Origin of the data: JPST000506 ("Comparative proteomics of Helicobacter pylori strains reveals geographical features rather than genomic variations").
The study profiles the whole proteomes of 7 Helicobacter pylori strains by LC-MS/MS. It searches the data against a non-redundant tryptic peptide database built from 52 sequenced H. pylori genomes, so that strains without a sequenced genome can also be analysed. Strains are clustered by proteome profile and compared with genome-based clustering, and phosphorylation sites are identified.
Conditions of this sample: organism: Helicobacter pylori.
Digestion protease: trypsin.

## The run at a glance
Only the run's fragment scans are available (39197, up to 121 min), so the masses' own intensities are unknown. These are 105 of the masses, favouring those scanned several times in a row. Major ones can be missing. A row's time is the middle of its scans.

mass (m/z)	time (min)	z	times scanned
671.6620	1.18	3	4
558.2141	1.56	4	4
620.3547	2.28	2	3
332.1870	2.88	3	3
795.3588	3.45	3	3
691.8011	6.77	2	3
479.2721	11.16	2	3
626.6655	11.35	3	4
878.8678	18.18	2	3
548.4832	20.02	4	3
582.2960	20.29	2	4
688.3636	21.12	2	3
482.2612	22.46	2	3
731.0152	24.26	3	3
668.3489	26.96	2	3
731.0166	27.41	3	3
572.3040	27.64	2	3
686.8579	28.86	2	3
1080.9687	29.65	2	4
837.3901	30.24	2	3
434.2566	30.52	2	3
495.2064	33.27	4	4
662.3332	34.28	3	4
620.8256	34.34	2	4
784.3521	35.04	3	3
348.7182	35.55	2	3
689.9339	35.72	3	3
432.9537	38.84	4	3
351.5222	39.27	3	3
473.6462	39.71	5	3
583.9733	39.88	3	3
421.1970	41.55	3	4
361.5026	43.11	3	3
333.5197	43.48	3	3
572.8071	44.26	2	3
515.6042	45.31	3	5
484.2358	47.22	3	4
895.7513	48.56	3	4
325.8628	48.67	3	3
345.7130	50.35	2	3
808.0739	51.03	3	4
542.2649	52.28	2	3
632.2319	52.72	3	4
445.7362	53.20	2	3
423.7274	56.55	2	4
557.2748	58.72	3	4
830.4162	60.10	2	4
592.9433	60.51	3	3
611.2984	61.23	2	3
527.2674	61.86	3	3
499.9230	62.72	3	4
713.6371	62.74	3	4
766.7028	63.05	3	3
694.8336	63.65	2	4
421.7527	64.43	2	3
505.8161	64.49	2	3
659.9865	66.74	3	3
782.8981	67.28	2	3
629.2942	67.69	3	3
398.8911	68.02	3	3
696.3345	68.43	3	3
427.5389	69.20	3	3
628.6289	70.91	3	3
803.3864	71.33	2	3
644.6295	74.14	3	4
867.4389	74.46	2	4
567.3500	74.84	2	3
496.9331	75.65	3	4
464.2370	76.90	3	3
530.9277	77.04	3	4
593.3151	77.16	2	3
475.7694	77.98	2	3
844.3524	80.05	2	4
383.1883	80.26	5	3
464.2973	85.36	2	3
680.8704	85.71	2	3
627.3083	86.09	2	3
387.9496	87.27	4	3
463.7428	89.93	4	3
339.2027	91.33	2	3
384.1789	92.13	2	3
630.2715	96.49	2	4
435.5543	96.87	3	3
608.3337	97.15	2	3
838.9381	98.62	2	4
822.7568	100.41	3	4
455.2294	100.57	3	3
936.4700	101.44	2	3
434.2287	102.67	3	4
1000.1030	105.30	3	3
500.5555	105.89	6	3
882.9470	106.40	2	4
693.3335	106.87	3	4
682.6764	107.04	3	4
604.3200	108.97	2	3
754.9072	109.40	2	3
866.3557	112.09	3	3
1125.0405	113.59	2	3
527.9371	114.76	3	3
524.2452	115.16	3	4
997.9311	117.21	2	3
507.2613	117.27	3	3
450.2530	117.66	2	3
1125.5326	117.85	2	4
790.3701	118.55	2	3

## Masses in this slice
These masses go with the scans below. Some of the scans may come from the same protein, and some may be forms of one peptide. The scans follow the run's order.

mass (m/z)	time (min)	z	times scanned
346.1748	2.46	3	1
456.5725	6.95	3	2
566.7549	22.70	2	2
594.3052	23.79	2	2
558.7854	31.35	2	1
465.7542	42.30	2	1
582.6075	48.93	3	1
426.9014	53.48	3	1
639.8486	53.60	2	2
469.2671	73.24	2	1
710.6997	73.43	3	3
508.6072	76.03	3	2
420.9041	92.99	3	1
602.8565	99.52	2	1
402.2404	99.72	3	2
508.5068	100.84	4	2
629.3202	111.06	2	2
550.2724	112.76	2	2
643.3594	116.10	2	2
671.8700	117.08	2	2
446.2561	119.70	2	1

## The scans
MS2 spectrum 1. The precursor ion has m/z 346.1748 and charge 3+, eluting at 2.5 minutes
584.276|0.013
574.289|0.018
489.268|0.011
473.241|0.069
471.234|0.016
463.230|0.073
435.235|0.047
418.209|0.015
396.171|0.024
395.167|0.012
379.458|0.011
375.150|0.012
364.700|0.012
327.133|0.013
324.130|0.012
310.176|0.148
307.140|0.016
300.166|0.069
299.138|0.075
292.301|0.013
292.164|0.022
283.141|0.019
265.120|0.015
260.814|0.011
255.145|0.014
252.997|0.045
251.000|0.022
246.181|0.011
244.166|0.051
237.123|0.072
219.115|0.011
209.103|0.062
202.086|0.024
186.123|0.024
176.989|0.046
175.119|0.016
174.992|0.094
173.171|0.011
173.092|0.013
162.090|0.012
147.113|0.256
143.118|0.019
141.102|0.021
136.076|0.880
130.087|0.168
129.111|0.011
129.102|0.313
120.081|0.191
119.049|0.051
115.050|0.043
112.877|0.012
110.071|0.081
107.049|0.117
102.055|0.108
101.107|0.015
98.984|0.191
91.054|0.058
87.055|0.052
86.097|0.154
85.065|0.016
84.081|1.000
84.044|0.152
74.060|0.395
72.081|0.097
Labelled peaks:
147.113 y1
74.060 y1++
310.176 y2
473.241 y3
237.123 y3++
574.289 y4
186.123 b2
300.166 b4
463.230 b5
129.102 y1-H2O
130.087 y1-NH3
292.164 y2-H2O
283.141 b4-NH3
101.107 a1
435.235 a5
84.081 imm. K-NH3
136.076 imm. Y
Peptide candidates:
1. KGGGYTYYK	0.99

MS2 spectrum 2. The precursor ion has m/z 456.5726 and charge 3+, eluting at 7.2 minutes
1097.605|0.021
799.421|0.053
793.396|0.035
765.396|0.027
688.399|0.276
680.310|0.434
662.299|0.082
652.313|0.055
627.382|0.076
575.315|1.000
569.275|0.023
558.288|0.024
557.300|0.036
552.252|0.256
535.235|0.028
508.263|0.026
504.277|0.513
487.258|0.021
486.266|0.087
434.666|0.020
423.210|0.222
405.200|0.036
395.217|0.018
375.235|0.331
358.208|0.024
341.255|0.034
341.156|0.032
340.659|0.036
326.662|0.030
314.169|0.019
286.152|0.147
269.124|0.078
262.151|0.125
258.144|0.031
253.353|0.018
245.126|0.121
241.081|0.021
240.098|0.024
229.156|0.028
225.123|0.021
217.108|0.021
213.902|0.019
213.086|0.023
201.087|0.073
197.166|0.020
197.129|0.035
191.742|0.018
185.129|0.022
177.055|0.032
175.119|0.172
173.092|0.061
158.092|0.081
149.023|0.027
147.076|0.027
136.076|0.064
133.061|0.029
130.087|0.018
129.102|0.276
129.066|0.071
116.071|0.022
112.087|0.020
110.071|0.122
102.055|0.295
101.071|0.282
Labelled peaks:
175.119 y1
262.151 y2
375.235 y3
504.277 y4
575.315 y5
688.399 y6
286.152 b2
423.210 b3
552.252 b4
680.310 b5
340.659 b5++
793.396 b6
158.092 y1-NH3
245.126 y2-NH3
358.208 y3-NH3
486.266 y4-H2O
557.300 y5-H2O
558.288 y5-NH3
269.124 b2-NH3
405.200 b3-H2O
662.299 b5-H2O
102.055 a1
395.217 a3
652.313 a5
765.396 a6
173.092 int(AE-CO)
185.129 int(IA)
201.087 int(AE)
314.169 int(IAE)
101.071 imm. Q
110.071 imm. H
112.087 imm. R-NH3
Peptide candidates:
1. ERHEQIAEISR	0.99

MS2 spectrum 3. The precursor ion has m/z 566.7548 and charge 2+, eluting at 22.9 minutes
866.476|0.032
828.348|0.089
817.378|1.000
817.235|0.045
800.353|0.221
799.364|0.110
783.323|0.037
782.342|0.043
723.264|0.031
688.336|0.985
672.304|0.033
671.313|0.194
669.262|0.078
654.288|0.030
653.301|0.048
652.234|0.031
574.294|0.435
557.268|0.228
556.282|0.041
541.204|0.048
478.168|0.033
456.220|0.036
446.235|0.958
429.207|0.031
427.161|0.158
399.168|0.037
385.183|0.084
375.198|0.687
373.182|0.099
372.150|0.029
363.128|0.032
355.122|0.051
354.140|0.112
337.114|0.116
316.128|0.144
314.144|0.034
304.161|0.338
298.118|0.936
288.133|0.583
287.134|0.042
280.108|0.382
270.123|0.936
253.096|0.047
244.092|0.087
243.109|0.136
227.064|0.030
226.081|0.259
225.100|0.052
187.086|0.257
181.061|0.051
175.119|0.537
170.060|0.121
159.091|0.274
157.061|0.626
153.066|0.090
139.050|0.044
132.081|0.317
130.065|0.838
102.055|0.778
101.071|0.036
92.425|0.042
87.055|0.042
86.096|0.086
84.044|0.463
Labelled peaks:
175.119 y1
304.161 y2
375.198 y3
446.235 y4
574.294 y5
688.336 y6
817.378 y7
316.128 b2
287.134 y2-NH3
429.207 y4-NH3
556.282 y5-H2O
557.268 y5-NH3
671.313 y6-NH3
799.364 y7-H2O
800.353 y7-NH3
298.118 b2-H2O
427.161 b3-H2O
541.204 b4-H2O
669.262 b5-H2O
102.055 a1
288.133 a2
226.081 int(EN-H2O)
243.109 int(NQ)
244.092 int(EN)
314.144 int(NQA)
354.140 int(ENQ-H2O)
372.150 int(ENQ)
385.183 int(NQAA)
84.044 imm. E-H2O
87.055 imm. N
101.071 imm. Q
159.091 imm. W
Peptide candidates:
1. EWENQAAER	0.99

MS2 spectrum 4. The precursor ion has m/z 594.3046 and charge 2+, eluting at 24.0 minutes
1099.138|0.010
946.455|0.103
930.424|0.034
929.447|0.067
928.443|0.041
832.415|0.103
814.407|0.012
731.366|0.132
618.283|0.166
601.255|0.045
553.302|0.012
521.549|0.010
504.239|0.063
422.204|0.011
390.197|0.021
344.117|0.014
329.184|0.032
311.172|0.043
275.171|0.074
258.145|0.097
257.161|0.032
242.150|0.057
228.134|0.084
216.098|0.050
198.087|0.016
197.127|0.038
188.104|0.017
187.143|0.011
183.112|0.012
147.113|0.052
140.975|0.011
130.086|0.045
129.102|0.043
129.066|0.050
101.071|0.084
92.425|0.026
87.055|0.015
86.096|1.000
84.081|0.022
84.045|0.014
Labelled peaks:
147.113 y1
275.171 y2
390.197 y3
504.239 y4
618.283 y5
731.366 y6
832.415 y7
946.455 y8
129.066 b2
242.150 b3
129.102 y1-H2O
130.086 y1-NH3
257.161 y2-H2O
258.145 y2-NH3
601.255 y5-NH3
814.407 y7-H2O
928.443 y8-H2O
553.302 b6-NH3
101.071 a2
188.104 int(NT-CO)
198.087 int(NT-H2O)
216.098 int(NT)
228.134 int(LN)
311.172 int(LNT-H2O)
329.184 int(LNT)
344.117 int(NND)
84.045 imm. Q-NH3
84.081 imm. K-NH3
86.096 imm. L/I
87.055 imm. N
Peptide candidates:
1. GALNTLNNDQK	0.99

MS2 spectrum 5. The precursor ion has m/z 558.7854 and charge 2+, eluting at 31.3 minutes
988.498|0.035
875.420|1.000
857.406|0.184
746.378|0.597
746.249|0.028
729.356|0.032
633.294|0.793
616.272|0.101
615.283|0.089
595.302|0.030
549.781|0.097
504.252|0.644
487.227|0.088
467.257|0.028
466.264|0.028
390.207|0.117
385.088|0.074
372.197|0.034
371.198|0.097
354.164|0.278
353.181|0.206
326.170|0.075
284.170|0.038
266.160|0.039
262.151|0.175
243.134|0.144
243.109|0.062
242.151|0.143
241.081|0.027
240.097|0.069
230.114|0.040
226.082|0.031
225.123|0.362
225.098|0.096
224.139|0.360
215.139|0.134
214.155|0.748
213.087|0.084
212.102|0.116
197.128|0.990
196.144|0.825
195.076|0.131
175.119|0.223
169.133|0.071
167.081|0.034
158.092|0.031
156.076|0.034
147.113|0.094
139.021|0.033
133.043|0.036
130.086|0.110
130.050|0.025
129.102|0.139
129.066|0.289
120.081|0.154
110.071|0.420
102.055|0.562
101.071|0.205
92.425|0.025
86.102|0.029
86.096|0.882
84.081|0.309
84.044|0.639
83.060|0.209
Labelled peaks:
175.119 y1
262.151 y2
390.207 y3
504.252 y4
633.294 y5
746.378 y6
875.420 y7
988.498 y8
242.151 b2
158.092 y1-NH3
372.197 y3-H2O
487.227 y4-NH3
615.283 y5-H2O
616.272 y5-NH3
729.356 y6-NH3
857.406 y7-H2O
224.139 b2-H2O
225.123 b2-NH3
353.181 b3-H2O
354.164 b3-NH3
466.264 b4-H2O
595.302 b5-H2O
101.071 a1
214.155 a2
549.781 parent-H2O++
215.139 int(IE-CO)
243.109 int(NQ)
243.134 int(IE)
84.044 imm. E-H2O
86.096 imm. L/I
102.055 imm. E
Peptide candidates:
1. QIELENQSR	0.99

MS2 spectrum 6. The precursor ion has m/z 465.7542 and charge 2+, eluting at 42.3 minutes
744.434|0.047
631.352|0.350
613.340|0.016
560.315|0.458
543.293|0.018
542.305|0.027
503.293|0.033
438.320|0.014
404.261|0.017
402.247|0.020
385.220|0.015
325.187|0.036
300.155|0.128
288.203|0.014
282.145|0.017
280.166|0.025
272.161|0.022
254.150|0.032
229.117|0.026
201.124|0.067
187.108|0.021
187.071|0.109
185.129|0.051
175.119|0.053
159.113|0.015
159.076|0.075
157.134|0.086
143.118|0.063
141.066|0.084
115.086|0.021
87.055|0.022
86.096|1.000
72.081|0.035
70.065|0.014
Labelled peaks:
175.119 y1
288.203 y2
402.247 y3
503.293 y4
560.315 y5
631.352 y6
744.434 y7
187.071 b2
300.155 b3
385.220 y3-NH3
542.305 y5-H2O
543.293 y5-NH3
613.340 y6-H2O
282.145 b3-H2O
159.076 a2
272.161 a3
157.134 int(LA-CO)
185.129 int(LA)
201.124 int(DL-CO)
229.117 int(DL)
86.096 imm. L/I
87.055 imm. N
Peptide candidates:
1. ADLAGTNIR	0.99

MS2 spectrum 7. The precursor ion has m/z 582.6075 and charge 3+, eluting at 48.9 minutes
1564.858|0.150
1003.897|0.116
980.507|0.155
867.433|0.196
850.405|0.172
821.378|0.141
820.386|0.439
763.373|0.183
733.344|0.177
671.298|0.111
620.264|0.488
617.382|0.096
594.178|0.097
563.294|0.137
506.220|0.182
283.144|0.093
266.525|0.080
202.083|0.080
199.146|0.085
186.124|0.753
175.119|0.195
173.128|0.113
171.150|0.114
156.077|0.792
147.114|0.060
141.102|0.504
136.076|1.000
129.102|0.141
Labelled peaks:
175.119 y1
506.220 y4
620.264 y5
733.344 y6
820.386 y7
563.294 b4
763.373 b6
202.083 int(NS)
136.076 imm. Y
Peptide candidates:
1. RKYDEAYSLNSEDR	0.99

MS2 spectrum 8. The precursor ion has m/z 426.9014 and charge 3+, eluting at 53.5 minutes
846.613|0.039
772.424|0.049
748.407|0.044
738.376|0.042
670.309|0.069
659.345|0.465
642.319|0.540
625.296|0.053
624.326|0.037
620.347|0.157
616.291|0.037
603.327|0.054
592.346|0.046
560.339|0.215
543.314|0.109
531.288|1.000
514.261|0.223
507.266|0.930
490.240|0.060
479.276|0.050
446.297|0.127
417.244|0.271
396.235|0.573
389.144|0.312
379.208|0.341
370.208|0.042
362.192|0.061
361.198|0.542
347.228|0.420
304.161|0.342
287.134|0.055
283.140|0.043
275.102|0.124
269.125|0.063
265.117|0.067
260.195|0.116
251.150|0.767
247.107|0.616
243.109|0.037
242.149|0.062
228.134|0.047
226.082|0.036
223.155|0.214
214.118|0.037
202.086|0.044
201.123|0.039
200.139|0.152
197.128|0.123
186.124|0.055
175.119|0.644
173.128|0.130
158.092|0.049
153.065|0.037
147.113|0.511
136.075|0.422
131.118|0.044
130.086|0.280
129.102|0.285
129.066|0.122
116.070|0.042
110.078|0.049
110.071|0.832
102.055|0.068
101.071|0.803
Labelled peaks:
175.119 y1
304.161 y2
417.244 y3
531.288 y4
659.345 y5
772.424 y6
251.150 b2
379.208 b3
507.266 b4
620.347 b5
748.407 b6
158.092 y1-NH3
287.134 y2-NH3
514.261 y4-NH3
642.319 y5-NH3
361.198 b3-H2O
490.240 b4-NH3
603.327 b5-NH3
223.155 a2
200.139 int(NI-CO)
228.134 int(NI)
242.149 int(LQ)
243.109 int(QN)
370.208 int(LQQ)
101.071 imm. Q
102.055 imm. E
110.071 imm. H
Peptide candidates:
1. HLQQLQNIER	0.99

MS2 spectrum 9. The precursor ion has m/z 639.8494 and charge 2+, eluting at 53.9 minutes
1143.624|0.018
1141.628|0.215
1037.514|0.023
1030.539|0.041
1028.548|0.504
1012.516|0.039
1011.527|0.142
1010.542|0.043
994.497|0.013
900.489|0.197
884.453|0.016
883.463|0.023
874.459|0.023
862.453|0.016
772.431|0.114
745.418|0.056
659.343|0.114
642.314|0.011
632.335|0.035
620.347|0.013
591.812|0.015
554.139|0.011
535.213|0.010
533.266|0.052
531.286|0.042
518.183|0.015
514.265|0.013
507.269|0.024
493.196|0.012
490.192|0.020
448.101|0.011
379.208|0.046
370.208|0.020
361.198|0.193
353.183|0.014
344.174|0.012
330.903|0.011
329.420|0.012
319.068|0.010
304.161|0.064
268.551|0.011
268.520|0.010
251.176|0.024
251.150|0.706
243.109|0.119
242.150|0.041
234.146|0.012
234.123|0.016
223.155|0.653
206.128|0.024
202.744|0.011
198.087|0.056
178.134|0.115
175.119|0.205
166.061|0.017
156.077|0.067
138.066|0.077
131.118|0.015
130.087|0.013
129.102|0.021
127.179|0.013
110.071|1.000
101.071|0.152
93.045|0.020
The same neutral mass as scan 8, at another charge and at about the same time. The peaks in common include that scan's b3, b4, b5, y1, y2, y4, y5 and y6.
Labelled peaks:
175.119 y1
304.161 y2
531.286 y4
659.343 y5
772.431 y6
900.489 y7
1028.548 y8
1141.628 y9
251.150 b2
379.208 b3
507.269 b4
620.347 b5
862.453 b7
514.265 y4-NH3
642.314 y5-NH3
883.463 y7-NH3
1010.542 y8-H2O
1011.527 y8-NH3
361.198 b3-H2O
223.155 a2
242.150 int(LQ)
243.109 int(QN)
370.208 int(LQQ)
101.071 imm. Q
110.071 imm. H
Peptide candidates:
1. HLQQLQNIER	0.99

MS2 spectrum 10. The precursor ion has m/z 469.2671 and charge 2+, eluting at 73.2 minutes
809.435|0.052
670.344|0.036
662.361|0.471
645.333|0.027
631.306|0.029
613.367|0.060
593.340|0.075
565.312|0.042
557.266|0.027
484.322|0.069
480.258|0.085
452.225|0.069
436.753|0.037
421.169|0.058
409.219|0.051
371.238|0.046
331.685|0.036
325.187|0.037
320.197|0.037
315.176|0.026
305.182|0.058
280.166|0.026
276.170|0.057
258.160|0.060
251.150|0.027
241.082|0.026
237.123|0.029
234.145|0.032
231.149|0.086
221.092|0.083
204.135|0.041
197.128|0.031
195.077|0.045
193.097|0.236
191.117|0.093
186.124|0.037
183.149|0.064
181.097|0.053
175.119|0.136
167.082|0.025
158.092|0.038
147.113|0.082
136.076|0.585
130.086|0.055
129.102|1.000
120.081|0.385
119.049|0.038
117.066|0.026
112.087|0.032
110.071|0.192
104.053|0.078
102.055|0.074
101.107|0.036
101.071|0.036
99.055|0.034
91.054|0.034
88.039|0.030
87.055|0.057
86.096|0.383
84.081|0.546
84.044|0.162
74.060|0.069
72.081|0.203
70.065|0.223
Labelled peaks:
175.119 y1
452.225 y3
565.312 y4
662.361 y5
331.685 y5++
809.435 y6
276.170 b2
158.092 y1-NH3
645.333 y5-NH3
258.160 b2-H2O
101.107 a1
325.187 int(PIN)
70.065 imm. P
84.081 imm. K-NH3
86.096 imm. L/I
87.055 imm. N
112.087 imm. R-NH3
120.081 imm. F
136.076 imm. Y
Peptide candidates:
1. KFPINYR	0.99

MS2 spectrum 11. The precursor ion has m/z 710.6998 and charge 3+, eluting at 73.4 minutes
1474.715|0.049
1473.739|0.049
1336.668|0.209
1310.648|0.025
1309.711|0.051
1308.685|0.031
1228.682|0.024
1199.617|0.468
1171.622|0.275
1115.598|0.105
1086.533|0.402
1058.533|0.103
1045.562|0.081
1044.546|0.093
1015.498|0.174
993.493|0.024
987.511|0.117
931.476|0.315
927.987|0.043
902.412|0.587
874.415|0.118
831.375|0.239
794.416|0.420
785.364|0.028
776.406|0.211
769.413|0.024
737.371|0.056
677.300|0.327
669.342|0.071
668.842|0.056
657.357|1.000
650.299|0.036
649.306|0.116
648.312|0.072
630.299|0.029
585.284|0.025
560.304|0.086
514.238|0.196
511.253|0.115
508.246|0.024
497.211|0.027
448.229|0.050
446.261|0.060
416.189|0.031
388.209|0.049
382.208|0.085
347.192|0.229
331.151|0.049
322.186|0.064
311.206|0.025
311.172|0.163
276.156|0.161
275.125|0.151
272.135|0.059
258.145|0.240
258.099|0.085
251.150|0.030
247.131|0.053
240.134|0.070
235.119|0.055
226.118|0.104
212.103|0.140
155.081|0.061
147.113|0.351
Labelled peaks:
147.113 y1
276.156 y2
347.192 y3
446.261 y4
560.304 y5
657.357 y6
794.416 y7
931.476 y8
1115.598 y10
1228.682 y11
272.135 b2
514.238 b4
677.300 b5
831.375 b7
416.189 b7++
902.412 b8
1015.498 b9
1086.533 b10
1199.617 b11
1336.668 b12
668.842 b12++
1473.739 b13
737.371 b13++
258.145 y2-H2O
776.406 y7-H2O
497.211 b4-NH3
649.306 a5
874.415 a8
1058.533 a10
1171.622 a11
1308.685 a12
155.081 int(PG)
212.103 int(PN)
226.118 int(PGA)
235.119 int(HP)
247.131 int(HH-CO)
251.150 int(IH)
275.125 int(HH)
311.172 int(PNV)
322.186 int(AIH)
382.208 int(PNVA)
388.209 int(IHH)
448.229 int(HPNV)
511.253 int(PNVAE)
669.342 b12++ M+1
Peptide candidates:
1. RDQNYPGAIAIHHPNVAEK	0.99

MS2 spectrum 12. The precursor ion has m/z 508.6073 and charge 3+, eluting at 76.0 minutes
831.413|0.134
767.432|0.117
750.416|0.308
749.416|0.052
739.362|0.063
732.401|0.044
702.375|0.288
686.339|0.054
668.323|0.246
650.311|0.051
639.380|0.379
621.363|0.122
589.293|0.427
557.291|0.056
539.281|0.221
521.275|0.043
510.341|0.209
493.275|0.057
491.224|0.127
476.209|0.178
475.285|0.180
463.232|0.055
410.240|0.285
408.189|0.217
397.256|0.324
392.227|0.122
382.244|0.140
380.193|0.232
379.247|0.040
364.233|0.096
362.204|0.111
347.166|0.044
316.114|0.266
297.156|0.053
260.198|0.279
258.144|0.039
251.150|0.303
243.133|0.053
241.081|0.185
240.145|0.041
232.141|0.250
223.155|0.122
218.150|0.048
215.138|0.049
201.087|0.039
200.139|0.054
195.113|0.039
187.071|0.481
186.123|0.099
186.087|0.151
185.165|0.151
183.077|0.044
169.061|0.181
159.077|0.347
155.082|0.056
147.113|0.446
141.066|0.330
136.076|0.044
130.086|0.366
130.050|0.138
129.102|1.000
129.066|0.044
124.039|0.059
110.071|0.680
Labelled peaks:
147.113 y1
260.198 y2
397.256 y3
510.341 y4
639.380 y5
767.432 y6
187.071 b2
557.291 b5
686.339 b6
129.102 y1-H2O
130.086 y1-NH3
379.247 y3-H2O
621.363 y5-H2O
749.416 y6-H2O
750.416 y6-NH3
169.061 b2-H2O
297.156 b3-H2O
410.240 b4-H2O
539.281 b5-H2O
668.323 b6-H2O
739.362 b7-H2O
159.077 a2
183.077 int(EA-H2O)
186.123 int(GK)
201.087 int(EA)
215.138 int(IE-CO)
223.155 int(LH-CO)
243.133 int(IE)
251.150 int(LH)
364.233 int(LHL)
380.193 int(ELH)
493.275 int(ELHL)
110.071 imm. H
Peptide candidates:
1. EGKIEEAQELHLK	0.99

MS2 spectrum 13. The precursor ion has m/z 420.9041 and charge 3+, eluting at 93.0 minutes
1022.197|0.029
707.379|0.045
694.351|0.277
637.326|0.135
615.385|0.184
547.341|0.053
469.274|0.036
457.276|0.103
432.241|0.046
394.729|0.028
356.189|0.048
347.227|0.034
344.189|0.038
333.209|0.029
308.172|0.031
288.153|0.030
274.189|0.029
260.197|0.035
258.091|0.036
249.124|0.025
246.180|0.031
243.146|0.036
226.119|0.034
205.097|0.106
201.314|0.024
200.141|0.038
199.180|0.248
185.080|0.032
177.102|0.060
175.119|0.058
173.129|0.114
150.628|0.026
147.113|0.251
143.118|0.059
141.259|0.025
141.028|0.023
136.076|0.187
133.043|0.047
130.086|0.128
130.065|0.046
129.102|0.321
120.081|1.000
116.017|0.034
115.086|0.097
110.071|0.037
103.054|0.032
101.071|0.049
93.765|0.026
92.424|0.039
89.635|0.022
Labelled peaks:
147.113 y1
260.197 y2
347.227 y3
547.341 y5
707.379 y6
243.146 b2
344.189 b3
457.276 b4
129.102 y1-H2O
130.086 y1-NH3
226.119 b2-NH3
133.043 imm. C(cam)
Peptide candidates:
1. KNTLPC[Carbamidomethyl]SLSIK	0.99

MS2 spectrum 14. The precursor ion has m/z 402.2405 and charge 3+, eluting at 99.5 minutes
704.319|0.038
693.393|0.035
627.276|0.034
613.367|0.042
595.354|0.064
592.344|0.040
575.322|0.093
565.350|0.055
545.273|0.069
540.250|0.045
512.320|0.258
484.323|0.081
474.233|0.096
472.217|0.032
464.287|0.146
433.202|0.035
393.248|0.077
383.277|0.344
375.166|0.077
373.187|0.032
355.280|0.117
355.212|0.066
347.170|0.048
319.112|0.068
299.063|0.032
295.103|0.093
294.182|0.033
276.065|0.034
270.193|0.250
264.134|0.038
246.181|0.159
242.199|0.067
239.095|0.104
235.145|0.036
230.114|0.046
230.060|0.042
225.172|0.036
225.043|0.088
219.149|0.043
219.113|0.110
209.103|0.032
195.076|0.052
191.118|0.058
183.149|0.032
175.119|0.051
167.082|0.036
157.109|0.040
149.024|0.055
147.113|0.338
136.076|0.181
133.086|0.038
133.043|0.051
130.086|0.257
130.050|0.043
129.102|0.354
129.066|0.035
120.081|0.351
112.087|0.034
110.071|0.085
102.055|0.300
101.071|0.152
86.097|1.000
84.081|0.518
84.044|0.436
Labelled peaks:
147.113 y1
246.181 y2
393.248 y3
464.287 y4
592.344 y5
693.393 y6
270.193 b2
383.277 b3
512.320 b4
613.367 b5
129.102 y1-H2O
130.086 y1-NH3
575.322 y5-NH3
595.354 b5-H2O
242.199 a2
355.280 a3
484.323 a4
191.118 int(AF-CO)
219.113 int(AF)
230.114 int(TQ)
347.170 int(QAF)
84.044 imm. E-H2O
84.081 imm. K-NH3
86.097 imm. L/I
101.071 imm. Q
102.055 imm. E
112.087 imm. R-NH3
120.081 imm. F
Peptide candidates:
1. RLIETQAFVK	0.99

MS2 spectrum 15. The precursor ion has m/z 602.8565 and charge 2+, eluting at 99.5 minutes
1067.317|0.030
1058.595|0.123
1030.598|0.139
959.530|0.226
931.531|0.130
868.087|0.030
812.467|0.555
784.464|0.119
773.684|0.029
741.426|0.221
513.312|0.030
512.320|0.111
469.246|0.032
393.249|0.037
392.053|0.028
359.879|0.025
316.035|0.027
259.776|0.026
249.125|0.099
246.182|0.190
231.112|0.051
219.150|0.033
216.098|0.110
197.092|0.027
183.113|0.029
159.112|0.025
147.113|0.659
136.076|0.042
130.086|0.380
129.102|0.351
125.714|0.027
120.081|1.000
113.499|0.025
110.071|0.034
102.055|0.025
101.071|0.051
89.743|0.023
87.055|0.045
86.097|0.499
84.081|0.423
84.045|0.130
Same neutral mass as scan 14, at another charge and at about the same time. Shared peaks include scan 14's b4, y1, y2 and y3.
Labelled peaks:
147.113 y1
246.182 y2
393.249 y3
512.320 b4
741.426 b6
812.467 b7
959.530 b8
1058.595 b9
129.102 y1-H2O
130.086 y1-NH3
1030.598 y9-H2O
784.464 a7
931.531 a8
84.045 imm. E-H2O
84.081 imm. K-NH3
86.097 imm. L/I
101.071 imm. Q
102.055 imm. E
120.081 imm. F
Peptide candidates:
1. RLIETQAFVK	0.99

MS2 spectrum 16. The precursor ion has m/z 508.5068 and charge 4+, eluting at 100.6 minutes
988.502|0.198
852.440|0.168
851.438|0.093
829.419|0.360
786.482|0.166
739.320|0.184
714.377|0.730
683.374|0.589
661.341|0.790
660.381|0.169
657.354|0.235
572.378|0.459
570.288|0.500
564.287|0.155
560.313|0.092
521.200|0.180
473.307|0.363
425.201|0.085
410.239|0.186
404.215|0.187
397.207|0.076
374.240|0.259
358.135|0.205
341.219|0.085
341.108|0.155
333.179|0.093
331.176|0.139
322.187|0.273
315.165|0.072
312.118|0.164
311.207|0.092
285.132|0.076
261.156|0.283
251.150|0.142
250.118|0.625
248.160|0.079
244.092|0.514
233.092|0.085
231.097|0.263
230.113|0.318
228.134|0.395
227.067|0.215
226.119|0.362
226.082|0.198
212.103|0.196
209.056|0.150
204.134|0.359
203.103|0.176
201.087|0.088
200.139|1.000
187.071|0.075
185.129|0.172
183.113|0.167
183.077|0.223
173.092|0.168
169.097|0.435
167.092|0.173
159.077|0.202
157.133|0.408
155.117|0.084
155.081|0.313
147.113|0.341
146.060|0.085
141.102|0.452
Labelled peaks:
147.113 y1
333.179 y2
167.092 y2++
404.215 y3
714.377 y6
851.438 y7
988.502 y8
244.092 b2
358.135 b3
521.200 b4
315.165 y2-H2O
226.082 b2-H2O
227.067 b2-NH3
341.108 b3-NH3
226.119 int(PGA)
322.187 int(AIH)
410.239 int(PGAIA)
Peptide candidates:
1. DQNYPGAIAIHHPNVAE[Carbamidomethyl]K	0.60
2. DQNYPGAIAIHHPNVAEK[Carbamidomethyl]	0.10
The fragments leave the site open.

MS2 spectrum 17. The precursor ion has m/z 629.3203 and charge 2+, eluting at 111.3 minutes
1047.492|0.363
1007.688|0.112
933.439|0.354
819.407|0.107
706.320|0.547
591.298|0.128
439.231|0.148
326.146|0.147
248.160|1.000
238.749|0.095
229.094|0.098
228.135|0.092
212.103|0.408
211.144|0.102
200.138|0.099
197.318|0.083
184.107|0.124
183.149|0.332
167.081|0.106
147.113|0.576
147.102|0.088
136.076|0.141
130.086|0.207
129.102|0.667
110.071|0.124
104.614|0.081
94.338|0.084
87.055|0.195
Labelled peaks:
147.113 y1
248.160 y2
591.298 y5
706.320 y6
819.407 y7
933.439 y8
1047.492 y9
211.144 b2
439.231 b4
129.102 y1-H2O
130.086 y1-NH3
183.149 a2
184.107 int(PN-CO)
200.138 int(NI-CO)
212.103 int(PN)
228.135 int(NI)
229.094 int(NN)
326.146 int(PNN)
87.055 imm. N
Peptide candidates:
1. LPNNIDIDDTK	0.99

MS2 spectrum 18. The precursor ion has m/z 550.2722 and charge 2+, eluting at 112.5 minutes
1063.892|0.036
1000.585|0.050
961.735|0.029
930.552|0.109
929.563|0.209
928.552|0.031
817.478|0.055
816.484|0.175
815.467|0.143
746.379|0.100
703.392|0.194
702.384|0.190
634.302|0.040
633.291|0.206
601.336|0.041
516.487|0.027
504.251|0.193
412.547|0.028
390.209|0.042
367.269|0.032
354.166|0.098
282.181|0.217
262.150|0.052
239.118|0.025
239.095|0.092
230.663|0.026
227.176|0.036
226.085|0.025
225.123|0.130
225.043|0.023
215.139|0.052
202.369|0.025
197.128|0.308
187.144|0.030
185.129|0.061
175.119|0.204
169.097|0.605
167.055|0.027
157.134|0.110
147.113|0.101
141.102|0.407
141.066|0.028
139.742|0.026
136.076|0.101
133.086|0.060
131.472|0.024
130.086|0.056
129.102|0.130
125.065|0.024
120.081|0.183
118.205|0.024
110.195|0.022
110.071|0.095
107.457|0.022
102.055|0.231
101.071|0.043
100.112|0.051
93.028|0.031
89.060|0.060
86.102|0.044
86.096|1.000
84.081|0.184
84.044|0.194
Relative to scan 5, this peptide measures about 17.03 Da lighter. Recurring here: scan 5's y1, y2, y3, y4, y5 and y6. Shifted by that mass: that scan's b2 to 225.123.
Labelled peaks:
175.119 y1
262.150 y2
390.209 y3
504.251 y4
633.291 y5
746.379 y6
225.123 b2
354.166 b3
84.044 a1
197.128 a2
86.096 imm. L/I
101.071 imm. Q
102.055 imm. E
Peptide candidates:
1. [Gln->pyro-Glu]-QIELENQSR	0.99

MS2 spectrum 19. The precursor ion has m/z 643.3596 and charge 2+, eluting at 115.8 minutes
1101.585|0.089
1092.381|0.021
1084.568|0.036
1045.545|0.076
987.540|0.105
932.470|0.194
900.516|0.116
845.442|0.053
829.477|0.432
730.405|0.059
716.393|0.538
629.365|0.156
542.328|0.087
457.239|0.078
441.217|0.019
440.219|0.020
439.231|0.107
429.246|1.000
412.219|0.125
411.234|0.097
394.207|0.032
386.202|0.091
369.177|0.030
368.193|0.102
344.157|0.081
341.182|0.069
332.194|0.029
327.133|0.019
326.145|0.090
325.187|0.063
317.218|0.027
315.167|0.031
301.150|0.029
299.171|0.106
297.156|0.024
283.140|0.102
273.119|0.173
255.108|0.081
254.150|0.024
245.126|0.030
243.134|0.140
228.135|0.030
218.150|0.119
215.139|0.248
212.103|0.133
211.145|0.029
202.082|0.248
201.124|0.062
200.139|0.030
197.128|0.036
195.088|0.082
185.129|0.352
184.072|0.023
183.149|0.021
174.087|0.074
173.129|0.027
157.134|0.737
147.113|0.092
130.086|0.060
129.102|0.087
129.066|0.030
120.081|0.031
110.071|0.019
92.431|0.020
Labelled peaks:
147.113 y1
218.150 y2
332.194 y3
429.246 y4
542.328 y5
629.365 y6
716.393 y7
829.477 y8
900.516 y9
987.540 y10
1101.585 y11
185.129 b2
299.171 b3
386.202 b4
457.239 b5
129.102 y1-H2O
130.086 y1-NH3
200.139 y2-H2O
201.124 y2-NH3
315.167 y3-NH3
411.234 y4-H2O
412.219 y4-NH3
1084.568 y11-NH3
368.193 b4-H2O
369.177 b4-NH3
439.231 b5-H2O
440.219 b5-NH3
157.134 a2
174.087 int(NS-CO)
183.149 int(LP-CO)
184.072 int(NS-H2O)
202.082 int(NS)
211.145 int(LP)
212.103 int(PN)
228.135 int(IN)
255.108 int(NSA-H2O)
273.119 int(NSA)
283.140 int(PNA)
325.187 int(LPN)
Peptide candidates:
1. AINSAISSLPNAK	0.99

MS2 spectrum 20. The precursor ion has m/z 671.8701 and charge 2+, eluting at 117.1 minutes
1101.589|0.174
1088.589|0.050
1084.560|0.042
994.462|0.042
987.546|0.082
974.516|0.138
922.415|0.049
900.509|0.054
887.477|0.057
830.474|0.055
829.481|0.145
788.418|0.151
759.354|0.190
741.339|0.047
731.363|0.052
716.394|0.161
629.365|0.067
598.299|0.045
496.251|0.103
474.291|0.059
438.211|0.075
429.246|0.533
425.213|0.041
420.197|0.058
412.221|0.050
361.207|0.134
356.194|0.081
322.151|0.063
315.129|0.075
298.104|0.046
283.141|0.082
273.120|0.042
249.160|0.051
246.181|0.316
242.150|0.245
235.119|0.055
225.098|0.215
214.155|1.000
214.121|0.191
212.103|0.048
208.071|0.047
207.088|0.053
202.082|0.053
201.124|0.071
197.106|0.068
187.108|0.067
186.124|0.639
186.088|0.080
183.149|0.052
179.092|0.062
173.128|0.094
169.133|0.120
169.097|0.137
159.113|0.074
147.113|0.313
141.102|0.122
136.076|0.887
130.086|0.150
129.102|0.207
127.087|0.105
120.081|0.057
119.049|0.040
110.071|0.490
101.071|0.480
Relative to scan 19, this peptide measures about 57.02 Da heavier. Shared peaks include scan 19's y1, y4, y6, y7, y8, y9, y10 and y11. Moved by the same mass: scan 19's b2 to 242.150, b3 to 356.194.
Labelled peaks:
147.113 y1
429.246 y4
629.365 y6
716.394 y7
829.481 y8
900.509 y9
987.546 y10
1101.589 y11
242.150 b2
356.194 b3
129.102 y1-H2O
130.086 y1-NH3
201.124 y2-NH3
412.221 y4-NH3
1084.560 y11-NH3
425.213 b4-H2O
496.251 b5-H2O
101.071 a1
214.155 a2
273.120 int(NSA)
283.141 int(PNA)
Peptide candidates:
1. [Carbamidomethyl]-AINSAISSLPNAK	0.65

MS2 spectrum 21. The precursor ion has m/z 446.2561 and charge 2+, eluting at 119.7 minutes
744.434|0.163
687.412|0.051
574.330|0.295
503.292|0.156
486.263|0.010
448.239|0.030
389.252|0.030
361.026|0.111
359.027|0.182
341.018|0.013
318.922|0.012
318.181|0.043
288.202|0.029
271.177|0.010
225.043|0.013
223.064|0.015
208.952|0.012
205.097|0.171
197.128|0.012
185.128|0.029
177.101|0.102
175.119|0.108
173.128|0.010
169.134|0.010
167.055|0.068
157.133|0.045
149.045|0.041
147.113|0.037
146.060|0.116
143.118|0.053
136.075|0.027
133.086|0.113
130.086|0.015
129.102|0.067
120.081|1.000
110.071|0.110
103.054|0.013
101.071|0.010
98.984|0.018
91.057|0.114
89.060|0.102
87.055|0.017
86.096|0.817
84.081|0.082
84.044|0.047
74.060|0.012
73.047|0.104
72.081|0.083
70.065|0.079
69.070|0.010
Labelled peaks:
175.119 y1
288.202 y2
389.252 y3
503.292 y4
574.330 y5
687.412 y6
744.434 y7
205.097 b2
318.181 b3
271.177 y2-NH3
486.263 y4-NH3
177.101 a2
157.133 int(LA-CO)
185.128 int(LA)
74.060 imm. T
86.096 imm. L/I
87.055 imm. N
120.081 imm. F
Peptide candidates:
1. FGLANTIR	0.99

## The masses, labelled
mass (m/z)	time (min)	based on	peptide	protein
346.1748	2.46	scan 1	KGGGYTYYK	Chemotaxis protein (A0AAE5U7Q5)
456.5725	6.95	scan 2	ERHEQIAEISR	dnaB
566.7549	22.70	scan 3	EWENQAAER	a variant or close relative of TonB-dependent receptor family protein (A0A7K1P0Z6)
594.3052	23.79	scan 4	GALNTLNNDQK	a variant or close relative of SabA N-terminal extracellular adhesion domain-containing protein (A0AAX0RKH3)
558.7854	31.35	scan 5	QIELENQSR	DUF2130 domain-containing protein (A0A7K1P1I7)
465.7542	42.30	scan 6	ADLAGTNIR	SDR family oxidoreductase (A0A438Y0S4)
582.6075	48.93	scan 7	RKYDEAYSLNSEDR	Uncharacterized protein (A0A1A9H8Q0)
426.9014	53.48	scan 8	HLQQLQNIER	dnaB
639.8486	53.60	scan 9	HLQQLQNIER	dnaB
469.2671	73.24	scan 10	KFPINYR	frdC
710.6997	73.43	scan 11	RDQNYPGAIAIHHPNVAEK	Protease 1 (P15636) of Achromobacter lyticus, a contaminant
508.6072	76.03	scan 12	EGKIEEAQELHLK	a variant or close relative of dnaB
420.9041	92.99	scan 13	KNTLPC[Carbamidomethyl]SLSIK	Uncharacterized protein (A0A1A9H8Q0)
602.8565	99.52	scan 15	RLIETQAFVK	a variant or close relative of Chemotaxis protein (A0AAE5U7Q5)
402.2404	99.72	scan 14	RLIETQAFVK	a variant or close relative of Chemotaxis protein (A0AAE5U7Q5)
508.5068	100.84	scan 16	DQNYPGAIAIHHPNVAE[Carbamidomethyl]K (uncertain)	Protease 1 (P15636) of Achromobacter lyticus, a contaminant, if the peptide is right
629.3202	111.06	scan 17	LPNNIDIDDTK	Laminin subunit alpha-2 (A0ABD7CF08)
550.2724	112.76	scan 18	[Gln->pyro-Glu]-QIELENQSR	DUF2130 domain-containing protein (A0A7K1P1I7)
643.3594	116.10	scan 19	AINSAISSLPNAK	SabA N-terminal extracellular adhesion domain-containing protein (A0AAX0RKH3)
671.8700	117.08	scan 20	[Carbamidomethyl]-AINSAISSLPNAK (uncertain)	SabA N-terminal extracellular adhesion domain-containing protein (A0AAX0RKH3), if the peptide is right
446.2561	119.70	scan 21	FGLANTIR	dnaB

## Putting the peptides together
- Scans 1, 14 and 15: 2 peptides of Chemotaxis protein (BB406_02945, A0AAE5U7Q5) or of its close relatives.
- Scans 2, 8, 9, 12 and 21: 4 peptides of Replicative DNA helicase DnaB (dnaB, O25916) or of its close relatives.
- Scans 4 and 19: 2 peptides of SabA N-terminal extracellular adhesion domain-containing protein (BB432_01705, A0AAX0RKH3) or of its close relatives. Scan 20 may belong here too.
- Scans 7 and 13: 2 peptides of Uncharacterized protein (AA973_00480, A0A1A9H8Q0). These scans cover residues 6-16 and 140-153 of its 176 residues.